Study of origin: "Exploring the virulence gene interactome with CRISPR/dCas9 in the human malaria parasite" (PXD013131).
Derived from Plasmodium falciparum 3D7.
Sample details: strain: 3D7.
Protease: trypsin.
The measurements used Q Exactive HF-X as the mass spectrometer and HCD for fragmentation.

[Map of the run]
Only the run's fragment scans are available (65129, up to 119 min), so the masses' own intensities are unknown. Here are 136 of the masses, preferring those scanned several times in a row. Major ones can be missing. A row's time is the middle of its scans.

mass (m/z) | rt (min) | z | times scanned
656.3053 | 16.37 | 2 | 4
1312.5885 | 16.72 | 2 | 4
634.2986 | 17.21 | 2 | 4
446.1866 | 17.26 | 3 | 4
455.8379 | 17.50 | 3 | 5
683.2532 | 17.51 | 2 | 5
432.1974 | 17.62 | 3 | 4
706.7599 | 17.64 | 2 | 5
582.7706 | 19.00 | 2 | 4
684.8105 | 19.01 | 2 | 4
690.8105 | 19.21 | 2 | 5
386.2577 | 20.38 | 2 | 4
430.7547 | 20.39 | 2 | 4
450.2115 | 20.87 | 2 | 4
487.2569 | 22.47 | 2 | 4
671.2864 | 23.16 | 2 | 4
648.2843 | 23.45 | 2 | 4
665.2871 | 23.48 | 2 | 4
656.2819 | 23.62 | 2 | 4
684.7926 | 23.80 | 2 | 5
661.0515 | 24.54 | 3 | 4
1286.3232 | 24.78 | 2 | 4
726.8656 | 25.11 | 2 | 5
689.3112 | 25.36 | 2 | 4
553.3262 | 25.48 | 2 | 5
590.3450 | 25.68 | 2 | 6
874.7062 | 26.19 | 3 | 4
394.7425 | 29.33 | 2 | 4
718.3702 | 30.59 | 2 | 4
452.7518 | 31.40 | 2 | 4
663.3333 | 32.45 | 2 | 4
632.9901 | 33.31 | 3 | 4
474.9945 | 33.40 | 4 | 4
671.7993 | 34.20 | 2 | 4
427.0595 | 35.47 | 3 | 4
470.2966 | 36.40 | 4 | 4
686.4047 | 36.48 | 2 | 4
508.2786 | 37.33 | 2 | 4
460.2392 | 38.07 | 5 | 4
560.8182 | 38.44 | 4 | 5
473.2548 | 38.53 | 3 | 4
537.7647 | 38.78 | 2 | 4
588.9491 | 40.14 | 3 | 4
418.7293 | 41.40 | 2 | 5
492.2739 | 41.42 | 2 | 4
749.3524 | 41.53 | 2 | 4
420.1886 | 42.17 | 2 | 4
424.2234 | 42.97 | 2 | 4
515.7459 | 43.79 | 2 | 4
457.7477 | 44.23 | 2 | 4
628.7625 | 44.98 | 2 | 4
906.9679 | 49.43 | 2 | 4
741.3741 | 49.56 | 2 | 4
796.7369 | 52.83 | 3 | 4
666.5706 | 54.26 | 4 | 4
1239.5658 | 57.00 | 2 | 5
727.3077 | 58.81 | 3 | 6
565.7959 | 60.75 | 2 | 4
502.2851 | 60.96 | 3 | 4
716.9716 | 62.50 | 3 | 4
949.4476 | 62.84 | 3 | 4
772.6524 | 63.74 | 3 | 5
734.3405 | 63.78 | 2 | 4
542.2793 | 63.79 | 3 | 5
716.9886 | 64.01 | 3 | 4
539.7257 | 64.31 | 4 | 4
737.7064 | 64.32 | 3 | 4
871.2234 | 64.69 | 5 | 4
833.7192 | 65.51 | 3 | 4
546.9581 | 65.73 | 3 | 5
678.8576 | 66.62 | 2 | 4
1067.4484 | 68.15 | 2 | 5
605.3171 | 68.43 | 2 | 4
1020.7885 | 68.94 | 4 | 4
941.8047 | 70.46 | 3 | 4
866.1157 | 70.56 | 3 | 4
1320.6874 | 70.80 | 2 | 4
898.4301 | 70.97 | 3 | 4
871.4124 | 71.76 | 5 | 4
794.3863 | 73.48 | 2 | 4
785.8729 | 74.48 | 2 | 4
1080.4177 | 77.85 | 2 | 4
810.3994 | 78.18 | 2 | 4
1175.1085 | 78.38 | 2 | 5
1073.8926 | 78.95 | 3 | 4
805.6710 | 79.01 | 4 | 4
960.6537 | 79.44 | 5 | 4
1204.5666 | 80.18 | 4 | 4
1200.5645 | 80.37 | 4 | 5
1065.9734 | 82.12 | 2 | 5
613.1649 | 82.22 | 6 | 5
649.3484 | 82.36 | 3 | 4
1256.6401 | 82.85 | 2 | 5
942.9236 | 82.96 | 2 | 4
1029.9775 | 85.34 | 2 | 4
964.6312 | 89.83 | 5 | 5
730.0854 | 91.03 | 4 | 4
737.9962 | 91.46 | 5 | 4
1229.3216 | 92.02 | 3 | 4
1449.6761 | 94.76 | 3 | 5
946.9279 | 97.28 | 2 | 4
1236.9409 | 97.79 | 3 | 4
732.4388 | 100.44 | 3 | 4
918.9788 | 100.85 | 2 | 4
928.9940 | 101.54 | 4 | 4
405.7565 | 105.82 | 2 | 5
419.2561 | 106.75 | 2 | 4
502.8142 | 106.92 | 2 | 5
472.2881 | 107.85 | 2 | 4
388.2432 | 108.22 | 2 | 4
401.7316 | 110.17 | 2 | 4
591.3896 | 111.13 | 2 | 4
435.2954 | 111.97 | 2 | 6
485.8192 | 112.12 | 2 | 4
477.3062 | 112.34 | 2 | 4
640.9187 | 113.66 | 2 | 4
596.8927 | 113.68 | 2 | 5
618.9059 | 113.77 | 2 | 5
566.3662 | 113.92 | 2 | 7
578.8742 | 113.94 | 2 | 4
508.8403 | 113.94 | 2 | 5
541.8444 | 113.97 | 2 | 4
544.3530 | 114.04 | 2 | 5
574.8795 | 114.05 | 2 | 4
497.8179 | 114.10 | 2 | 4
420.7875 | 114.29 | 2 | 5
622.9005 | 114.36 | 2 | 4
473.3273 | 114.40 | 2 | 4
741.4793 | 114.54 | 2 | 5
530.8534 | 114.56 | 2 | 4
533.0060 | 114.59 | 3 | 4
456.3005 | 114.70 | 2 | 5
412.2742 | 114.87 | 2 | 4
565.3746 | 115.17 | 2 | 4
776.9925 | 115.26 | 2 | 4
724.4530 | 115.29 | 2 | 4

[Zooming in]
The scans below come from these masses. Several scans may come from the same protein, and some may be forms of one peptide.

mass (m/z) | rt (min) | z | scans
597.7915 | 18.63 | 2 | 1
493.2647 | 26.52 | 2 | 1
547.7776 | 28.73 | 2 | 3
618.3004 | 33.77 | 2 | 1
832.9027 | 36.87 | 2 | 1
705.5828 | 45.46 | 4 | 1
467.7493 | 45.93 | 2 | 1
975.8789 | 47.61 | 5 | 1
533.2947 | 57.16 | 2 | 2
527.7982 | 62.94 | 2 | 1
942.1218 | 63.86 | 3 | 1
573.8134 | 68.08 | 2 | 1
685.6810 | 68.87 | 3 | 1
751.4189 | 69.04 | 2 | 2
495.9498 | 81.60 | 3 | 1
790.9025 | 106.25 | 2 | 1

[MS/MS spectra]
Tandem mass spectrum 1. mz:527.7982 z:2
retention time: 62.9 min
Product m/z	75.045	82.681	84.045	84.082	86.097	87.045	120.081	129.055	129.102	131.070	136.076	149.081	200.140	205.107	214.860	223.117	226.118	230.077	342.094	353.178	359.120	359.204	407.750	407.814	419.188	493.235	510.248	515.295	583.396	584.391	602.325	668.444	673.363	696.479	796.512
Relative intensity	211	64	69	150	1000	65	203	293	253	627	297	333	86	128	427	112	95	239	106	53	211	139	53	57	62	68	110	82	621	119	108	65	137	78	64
Interpretation: DNELPVLVR
Probability: 55%
Next best: something else [45%]
Source protein: Uncharacterized protein (PF3D7_0104500, Q8I294), if the peptide is right
Peak assignments:
84.045 → imm(E-H2O)
86.097 → imm(L/I)
230.077 → b2
342.094 → b3-NH3
359.120 → b3
583.396 → y5
696.479 → y6

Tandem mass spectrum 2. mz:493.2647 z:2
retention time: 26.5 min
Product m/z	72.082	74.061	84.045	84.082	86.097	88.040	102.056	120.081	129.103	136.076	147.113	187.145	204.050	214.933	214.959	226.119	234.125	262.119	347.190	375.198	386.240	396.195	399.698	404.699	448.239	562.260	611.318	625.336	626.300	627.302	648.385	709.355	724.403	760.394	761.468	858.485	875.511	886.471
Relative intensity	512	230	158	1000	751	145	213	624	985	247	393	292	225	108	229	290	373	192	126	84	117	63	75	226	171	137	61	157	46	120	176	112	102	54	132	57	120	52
Interpretation: NFVHLNNK
Probability: 55%
Next best: something else [45%]
Source protein: PRE-binding protein (PF3D7_1011800, Q8IJS7), if the peptide is right
Peak assignments:
72.082 → imm(V)
84.082 → imm(K-NH3)
86.097 → imm(L/I)
120.081 → imm(F)
129.103 → y1-H2O
147.113 → y1
234.125 → a2
262.119 → b2
375.198 → y3
611.318 → b5
625.336 → y5
724.403 → y6

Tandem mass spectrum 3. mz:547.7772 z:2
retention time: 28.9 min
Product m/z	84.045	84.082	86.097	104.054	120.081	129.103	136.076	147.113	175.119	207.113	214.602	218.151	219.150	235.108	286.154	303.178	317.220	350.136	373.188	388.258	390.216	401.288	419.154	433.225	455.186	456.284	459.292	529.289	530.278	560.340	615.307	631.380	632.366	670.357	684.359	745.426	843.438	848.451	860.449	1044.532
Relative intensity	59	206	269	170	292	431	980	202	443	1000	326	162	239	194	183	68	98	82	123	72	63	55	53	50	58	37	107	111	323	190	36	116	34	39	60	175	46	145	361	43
Interpretation: FSDNKELNK
Probability: 70%
Next best: something else [30%]
Source protein: Transcription initiation factor IIF subunit alpha (PF3D7_1447200, Q8IL00), if the peptide is right
Peak assignments:
84.045 → imm(E-H2O)
84.082 → imm(K-NH3)
86.097 → imm(L/I)
120.081 → imm(F)
129.103 → y1-H2O
147.113 → y1
207.113 → a2
235.108 → b2
350.136 → b3
631.380 → y5
745.426 → y6
860.449 → y7

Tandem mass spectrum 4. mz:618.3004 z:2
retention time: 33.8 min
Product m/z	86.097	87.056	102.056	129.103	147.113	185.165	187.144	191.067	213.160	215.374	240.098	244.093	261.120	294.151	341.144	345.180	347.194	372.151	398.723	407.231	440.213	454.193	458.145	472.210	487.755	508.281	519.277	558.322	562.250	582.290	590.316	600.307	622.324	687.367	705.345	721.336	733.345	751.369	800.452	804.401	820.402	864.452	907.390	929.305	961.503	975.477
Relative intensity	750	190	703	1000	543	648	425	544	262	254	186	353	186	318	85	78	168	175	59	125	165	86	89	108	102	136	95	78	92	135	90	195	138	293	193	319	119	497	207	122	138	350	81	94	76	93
Interpretation: GGEQIENTLM(+15.99)K
Probability: 99%
Source protein: COPI associated protein (PF3D7_1409400, Q8IM01)
Peak assignments:
86.097 → imm(L/I)
87.056 → a2
102.056 → imm(E)
129.103 → y1-H2O
147.113 → y1
244.093 → b3
294.151 → y2
372.151 → b4
407.231 → y3
487.755 → y8-H2O²⁺
508.281 → y4
622.324 → y5
687.367 → y6-CH4SO
751.369 → y6
800.452 → y7-CH4SO
864.452 → y7
975.477 → y8-NH3

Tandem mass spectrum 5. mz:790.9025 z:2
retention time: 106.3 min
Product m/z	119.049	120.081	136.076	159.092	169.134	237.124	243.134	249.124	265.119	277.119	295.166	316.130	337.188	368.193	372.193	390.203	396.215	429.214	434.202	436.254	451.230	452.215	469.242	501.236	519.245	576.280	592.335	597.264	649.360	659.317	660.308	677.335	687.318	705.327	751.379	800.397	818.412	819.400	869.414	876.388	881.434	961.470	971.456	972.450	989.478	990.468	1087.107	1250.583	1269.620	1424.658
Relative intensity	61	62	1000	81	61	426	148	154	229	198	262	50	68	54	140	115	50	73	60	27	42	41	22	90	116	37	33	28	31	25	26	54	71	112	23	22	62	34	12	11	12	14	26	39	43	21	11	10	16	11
Interpretation: EFLEWINGPVTYL
Probability: 99%
Source protein: COPI associated protein (PF3D7_1409400, Q8IM01)
Peak assignments:
120.081 → imm(F)
136.076 → imm(Y)
159.092 → imm(W)
237.124 → int(TY-CO)
243.134 → int(LE)
249.124 → a2
265.119 → int(TY)
277.119 → b2
295.166 → y2
316.130 → int(EW)
368.193 → int(NGPV)
372.193 → b3-H2O
390.203 → b3
396.215 → y3
429.214 → int(LEW)
501.236 → b4-H2O
519.245 → b4
576.280 → int(FLEW)
592.335 → y5
649.360 → y6
677.335 → a5
687.318 → b5-H2O
705.327 → b5
800.397 → b6-H2O
818.412 → b6
971.456 → b8-H2O
972.450 → b8-NH3
989.478 → b8
1269.620 → b11-NH3

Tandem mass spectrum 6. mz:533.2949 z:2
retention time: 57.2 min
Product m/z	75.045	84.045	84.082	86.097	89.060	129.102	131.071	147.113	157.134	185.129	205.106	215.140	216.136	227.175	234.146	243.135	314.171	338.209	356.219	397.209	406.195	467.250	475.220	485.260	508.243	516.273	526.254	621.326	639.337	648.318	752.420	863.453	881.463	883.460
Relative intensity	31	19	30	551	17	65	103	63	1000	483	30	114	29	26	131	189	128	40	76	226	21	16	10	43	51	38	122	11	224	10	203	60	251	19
Interpretation: ALEILEYSK
Probability: 99%
Source protein: PRE-binding protein (PF3D7_1011800, Q8IJS7)
Peak assignments:
84.045 → imm(E-H2O)
84.082 → imm(K-NH3)
86.097 → imm(L/I)
129.102 → y1-H2O
147.113 → y1
157.134 → a2
185.129 → b2
215.140 → int(LE-CO)
216.136 → y2-H2O
227.175 → int(IL)
234.146 → y2
243.135 → int(LE)
314.171 → b3
338.209 → int(LEI-H2O)
356.219 → int(LEI)
397.209 → y3
406.195 → int(LEY)
485.260 → int(EILE)
508.243 → y4-H2O
526.254 → y4
621.326 → y5-H2O
639.337 → y5
752.420 → y6
863.453 → y7-H2O
881.463 → y7

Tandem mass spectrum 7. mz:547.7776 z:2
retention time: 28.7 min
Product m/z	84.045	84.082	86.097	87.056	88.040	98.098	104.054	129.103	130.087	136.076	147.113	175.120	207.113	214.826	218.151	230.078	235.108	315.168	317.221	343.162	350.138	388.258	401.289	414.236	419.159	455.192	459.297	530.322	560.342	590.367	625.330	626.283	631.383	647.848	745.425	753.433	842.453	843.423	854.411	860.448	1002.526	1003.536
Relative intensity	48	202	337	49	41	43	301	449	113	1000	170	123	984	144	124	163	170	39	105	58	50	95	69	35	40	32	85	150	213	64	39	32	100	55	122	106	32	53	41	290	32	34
Interpretation: FSDNKELNK
Probability: 75%
Next best: something else [25%]
Source protein: Transcription initiation factor IIF subunit alpha (PF3D7_1447200, Q8IL00), if the peptide is right
Peak assignments:
84.045 → imm(E-H2O)
84.082 → imm(K-NH3)
86.097 → imm(L/I)
87.056 → imm(N)
88.040 → imm(D)
129.103 → y1-H2O
130.087 → y1-NH3
147.113 → y1
207.113 → a2
235.108 → b2
350.138 → b3
631.383 → y5
745.425 → y6
842.453 → y7-H2O
843.423 → y7-NH3
860.448 → y7

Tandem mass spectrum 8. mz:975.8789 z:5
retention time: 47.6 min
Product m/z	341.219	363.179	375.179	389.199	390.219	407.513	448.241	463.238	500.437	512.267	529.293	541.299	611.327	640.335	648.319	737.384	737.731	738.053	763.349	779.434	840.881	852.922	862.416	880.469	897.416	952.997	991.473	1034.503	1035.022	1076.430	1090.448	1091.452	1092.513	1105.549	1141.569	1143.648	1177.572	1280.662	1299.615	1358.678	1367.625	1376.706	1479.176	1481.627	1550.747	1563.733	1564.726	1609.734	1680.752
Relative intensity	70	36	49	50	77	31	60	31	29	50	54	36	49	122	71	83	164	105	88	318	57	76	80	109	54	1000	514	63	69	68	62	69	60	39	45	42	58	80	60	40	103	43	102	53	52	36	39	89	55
Interpretation: no confident match

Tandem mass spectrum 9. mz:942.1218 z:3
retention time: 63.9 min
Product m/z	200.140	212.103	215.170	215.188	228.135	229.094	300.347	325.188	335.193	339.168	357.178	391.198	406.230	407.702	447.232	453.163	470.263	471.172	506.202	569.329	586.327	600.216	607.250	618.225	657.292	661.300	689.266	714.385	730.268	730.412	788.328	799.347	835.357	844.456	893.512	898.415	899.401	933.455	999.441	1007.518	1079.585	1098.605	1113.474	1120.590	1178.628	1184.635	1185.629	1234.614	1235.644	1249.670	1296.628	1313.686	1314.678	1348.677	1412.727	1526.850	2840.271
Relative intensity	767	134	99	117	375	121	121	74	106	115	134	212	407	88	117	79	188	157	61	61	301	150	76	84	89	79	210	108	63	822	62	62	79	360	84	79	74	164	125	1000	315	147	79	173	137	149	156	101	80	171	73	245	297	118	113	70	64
Interpretation: NIYNNNTVDLNNSNNIYNPNIATSK
Probability: 90%
Source protein: Ubiquitin-like protein, putative (PF3D7_0922100, Q8I2T2)
Peak assignments:
200.140 → a2
212.103 → int(NP)
228.135 → b2
229.094 → int(NN)
325.188 → int(PNI)
335.193 → y3
391.198 → b3
406.230 → y4
506.202 → int(YNNN)
730.412 → y7
844.456 → y8
1007.518 → y9
1348.677 → y12

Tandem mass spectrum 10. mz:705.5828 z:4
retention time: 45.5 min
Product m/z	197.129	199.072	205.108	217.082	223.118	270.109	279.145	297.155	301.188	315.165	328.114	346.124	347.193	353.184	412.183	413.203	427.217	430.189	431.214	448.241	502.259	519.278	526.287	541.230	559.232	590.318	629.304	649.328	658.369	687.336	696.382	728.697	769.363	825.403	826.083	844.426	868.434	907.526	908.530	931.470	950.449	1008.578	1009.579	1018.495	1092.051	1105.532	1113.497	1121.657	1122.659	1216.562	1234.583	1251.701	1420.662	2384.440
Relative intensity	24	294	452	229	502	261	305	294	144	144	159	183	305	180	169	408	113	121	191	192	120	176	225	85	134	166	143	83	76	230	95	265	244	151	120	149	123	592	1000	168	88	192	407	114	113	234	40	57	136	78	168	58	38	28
Interpretation: (+42.01)-SSEYQGLLNSKDREDESNGAHLAEK
Probability: 90%
Source protein: COPI associated protein (PF3D7_1409400, Q8IM01)
Peak assignments:
199.072 → b2-H2O
217.082 → b2
328.114 → b3-H2O
346.124 → b3
347.193 → y3
825.403 → b14²⁺
950.449 → y17²⁺
1092.051 → y20²⁺

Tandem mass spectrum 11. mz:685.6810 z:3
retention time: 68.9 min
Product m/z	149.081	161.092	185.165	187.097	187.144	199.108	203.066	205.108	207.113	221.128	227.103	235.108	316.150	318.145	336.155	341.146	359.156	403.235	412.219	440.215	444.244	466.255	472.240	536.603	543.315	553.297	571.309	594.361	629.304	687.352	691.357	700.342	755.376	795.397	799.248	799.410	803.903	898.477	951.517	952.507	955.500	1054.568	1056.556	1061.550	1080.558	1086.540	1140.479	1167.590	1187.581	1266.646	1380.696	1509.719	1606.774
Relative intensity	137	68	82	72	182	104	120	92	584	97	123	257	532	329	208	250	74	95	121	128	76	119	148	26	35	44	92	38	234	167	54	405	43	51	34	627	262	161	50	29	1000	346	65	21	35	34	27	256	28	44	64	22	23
Interpretation: SFTLPENVSEDEIKATFK
Probability: 99%
Source protein: Small heat shock protein, putative (PF3D7_1304500, Q8IES0)
Peak assignments:
207.113 → a2
235.108 → b2
316.150 → int(VSE)
318.145 → b3-H2O
336.155 → b3
341.146 → int(PEN)
440.215 → int(PENV)
594.361 → y5
755.376 → y13²⁺
803.903 → y14²⁺
951.517 → y8
1080.558 → y9
1167.590 → y10
1380.696 → y12

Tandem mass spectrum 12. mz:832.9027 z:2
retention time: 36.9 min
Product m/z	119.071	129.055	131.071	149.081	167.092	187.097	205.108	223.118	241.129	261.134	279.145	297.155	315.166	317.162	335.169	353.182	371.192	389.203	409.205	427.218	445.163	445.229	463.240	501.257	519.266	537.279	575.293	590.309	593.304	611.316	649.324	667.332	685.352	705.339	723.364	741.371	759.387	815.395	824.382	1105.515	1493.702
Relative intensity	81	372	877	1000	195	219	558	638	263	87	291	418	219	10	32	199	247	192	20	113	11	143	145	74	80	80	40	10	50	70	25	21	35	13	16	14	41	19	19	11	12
Interpretation: unidentified

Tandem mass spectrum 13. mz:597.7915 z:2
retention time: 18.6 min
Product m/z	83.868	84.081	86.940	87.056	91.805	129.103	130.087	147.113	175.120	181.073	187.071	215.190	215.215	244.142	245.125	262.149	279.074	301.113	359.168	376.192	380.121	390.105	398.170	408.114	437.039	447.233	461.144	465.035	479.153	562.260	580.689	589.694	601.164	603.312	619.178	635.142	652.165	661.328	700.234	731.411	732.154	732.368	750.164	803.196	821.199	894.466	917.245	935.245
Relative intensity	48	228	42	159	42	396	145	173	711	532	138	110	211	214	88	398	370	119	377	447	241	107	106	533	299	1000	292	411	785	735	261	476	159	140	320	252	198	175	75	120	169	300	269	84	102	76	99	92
Interpretation: ADNYKNINDK
Probability: 90%
Source protein: PRE-binding protein (PF3D7_1011800, Q8IJS7)
Peak assignments:
84.081 → imm(K-NH3)
87.056 → imm(N)
129.103 → y1-H2O
130.087 → y1-NH3
147.113 → y1
187.071 → b2
301.113 → b3
603.312 → y5
731.411 → y6
894.466 → y7

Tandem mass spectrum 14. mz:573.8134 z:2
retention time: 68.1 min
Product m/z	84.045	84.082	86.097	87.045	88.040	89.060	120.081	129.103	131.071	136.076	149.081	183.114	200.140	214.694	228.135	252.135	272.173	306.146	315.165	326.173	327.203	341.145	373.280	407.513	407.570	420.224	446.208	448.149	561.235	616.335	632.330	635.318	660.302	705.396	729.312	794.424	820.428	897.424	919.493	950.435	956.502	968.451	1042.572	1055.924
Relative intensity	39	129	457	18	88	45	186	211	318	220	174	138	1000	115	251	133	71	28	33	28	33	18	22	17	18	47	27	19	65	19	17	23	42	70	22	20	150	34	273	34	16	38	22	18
Interpretation: NIVDMSNLIK
Probability: 98%
Source protein: Ubiquitin-like protein, putative (PF3D7_0922100, Q8I2T2)
Peak assignments:
84.082 → imm(K-NH3)
86.097 → imm(L/I)
88.040 → imm(D)
129.103 → y1-H2O
200.140 → a2
228.135 → b2
315.165 → int(SNL)
327.203 → b3
373.280 → y3
446.208 → int(MSNL)
448.149 → int(DMSN)
660.302 → b6
705.396 → y6
820.428 → y7
919.493 → y8

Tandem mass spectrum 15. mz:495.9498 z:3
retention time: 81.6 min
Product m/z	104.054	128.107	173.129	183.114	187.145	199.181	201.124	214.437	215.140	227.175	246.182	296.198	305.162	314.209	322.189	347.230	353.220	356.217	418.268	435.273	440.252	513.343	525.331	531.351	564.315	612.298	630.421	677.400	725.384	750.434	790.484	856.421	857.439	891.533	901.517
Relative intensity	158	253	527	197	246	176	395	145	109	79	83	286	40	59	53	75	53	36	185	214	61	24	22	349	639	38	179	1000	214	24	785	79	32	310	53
Interpretation: LPAASLGDMVLATVK
Probability: 99%
Source protein: 60S ribosomal protein L23, putative (PF3D7_1331800, Q8IE09)
Peak assignments:
104.054 → imm(M)
201.124 → y4-NH3²⁺
246.182 → y2
347.230 → y3
353.220 → b4
418.268 → y4
440.252 → b5
513.343 → y5-H2O
531.351 → y5
630.421 → y6
725.384 → b8
856.421 → b9

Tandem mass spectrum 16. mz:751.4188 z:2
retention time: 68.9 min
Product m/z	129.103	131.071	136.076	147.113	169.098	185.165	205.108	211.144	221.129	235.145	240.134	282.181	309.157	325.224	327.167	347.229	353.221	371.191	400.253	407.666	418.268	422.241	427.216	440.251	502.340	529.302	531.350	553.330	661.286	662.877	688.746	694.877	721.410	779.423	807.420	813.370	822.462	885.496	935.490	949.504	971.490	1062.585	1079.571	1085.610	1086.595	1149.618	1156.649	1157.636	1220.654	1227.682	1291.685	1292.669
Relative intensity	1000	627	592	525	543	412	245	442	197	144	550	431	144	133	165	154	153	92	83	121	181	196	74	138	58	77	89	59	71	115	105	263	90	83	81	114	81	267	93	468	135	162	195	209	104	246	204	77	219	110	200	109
Against scan 15, this peptide measures about 16.00 Da heavier. Shared peaks include scan 15's b4, b5, y3, y4 and y5.
Interpretation: LPAASLGDM(+15.99)VLATVK
Probability: 99%
Source protein: 60S ribosomal protein L23, putative (PF3D7_1331800, Q8IE09)
Peak assignments:
129.103 → y1-H2O
147.113 → y1
211.144 → b2
240.134 → int(PAA)
282.181 → b3
325.224 → a4
327.167 → int(PAAS)
347.229 → y3
353.221 → b4
400.253 → y4-H2O
418.268 → y4
422.241 → b5-H2O
440.251 → b5
531.350 → y5
553.330 → b6
662.877 → y14-CH4SO²⁺
694.877 → y14²⁺
949.504 → y9
971.490 → b10
1062.585 → y10
1149.618 → y11
1220.654 → y12
1291.685 → y13

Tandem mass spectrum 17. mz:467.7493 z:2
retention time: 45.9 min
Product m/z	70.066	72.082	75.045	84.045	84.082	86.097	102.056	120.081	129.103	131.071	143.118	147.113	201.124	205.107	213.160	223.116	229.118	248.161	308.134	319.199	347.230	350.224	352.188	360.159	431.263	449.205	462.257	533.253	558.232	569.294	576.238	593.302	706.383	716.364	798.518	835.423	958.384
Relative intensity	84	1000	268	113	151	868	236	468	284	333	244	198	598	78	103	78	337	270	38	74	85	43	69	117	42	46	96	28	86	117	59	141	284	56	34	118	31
Interpretation: VELMDVTK
Probability: 99%
Source protein: PRE-binding protein (PF3D7_1011800, Q8IJS7)
Peak assignments:
72.082 → imm(V)
84.045 → imm(E-H2O)
84.082 → imm(K-NH3)
86.097 → imm(L/I)
102.056 → imm(E)
129.103 → y1-H2O
147.113 → y1
201.124 → a2
223.116 → y4-NH3²⁺
229.118 → b2
248.161 → y2
347.230 → y3
360.159 → int(LMD)
462.257 → y4
593.302 → y5
706.383 → y6
835.423 → y7

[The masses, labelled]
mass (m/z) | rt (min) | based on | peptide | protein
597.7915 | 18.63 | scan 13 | ADNYKNINDK | PRE-binding protein (Q8IJS7)
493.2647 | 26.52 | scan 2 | NFVHLNNK (uncertain) | PRE-binding protein (Q8IJS7), if the peptide is right
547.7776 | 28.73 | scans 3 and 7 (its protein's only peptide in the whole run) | FSDNKELNK (uncertain) | Transcription initiation factor IIF subunit alpha (Q8IL00), if the peptide is right (rests on one peptide)
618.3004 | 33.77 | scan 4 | GGEQIENTLM(+15.99)K | COPI associated protein (Q8IM01)
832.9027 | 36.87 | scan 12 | unknown | -
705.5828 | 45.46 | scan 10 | (+42.01)-SSEYQGLLNSKDREDESNGAHLAEK | COPI associated protein (Q8IM01)
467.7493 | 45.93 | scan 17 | VELMDVTK | PRE-binding protein (Q8IJS7)
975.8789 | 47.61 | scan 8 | unknown | -
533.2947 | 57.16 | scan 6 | ALEILEYSK | PRE-binding protein (Q8IJS7)
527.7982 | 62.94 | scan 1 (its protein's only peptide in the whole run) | DNELPVLVR (uncertain) | Uncharacterized protein (Q8I294), if the peptide is right (rests on one peptide)
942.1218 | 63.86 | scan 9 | NIYNNNTVDLNNSNNIYNPNIATSK | Ubiquitin-like protein, putative (Q8I2T2)
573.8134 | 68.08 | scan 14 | NIVDMSNLIK | Ubiquitin-like protein, putative (Q8I2T2)
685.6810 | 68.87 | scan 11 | SFTLPENVSEDEIKATFK | Small heat shock protein, putative (Q8IES0)
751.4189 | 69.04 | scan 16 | LPAASLGDM(+15.99)VLATVK | 60S ribosomal protein L23, putative (Q8IE09)
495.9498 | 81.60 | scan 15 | LPAASLGDMVLATVK | 60S ribosomal protein L23, putative (Q8IE09)
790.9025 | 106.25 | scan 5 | EFLEWINGPVTYL | COPI associated protein (Q8IM01)

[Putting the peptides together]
- Scans 4, 5 and 10: 3 peptides of COPI associated protein (PF3D7_1409400, Q8IM01). These scans cover residues 2-26, 30-40 and 250-262 of its 262 residues.
- Scans 6, 13 and 17: 3 peptides of PRE-binding protein (PF3D7_1011800, Q8IJS7). These scans cover residues 173-180, 272-281 and 716-724 of its 1139 residues. Scan 2 may belong here too.
- Scans 9 and 14: 2 peptides of Ubiquitin-like protein, putative (PF3D7_0922100, Q8I2T2). These scans cover residues 674-708 of its 1542 residues.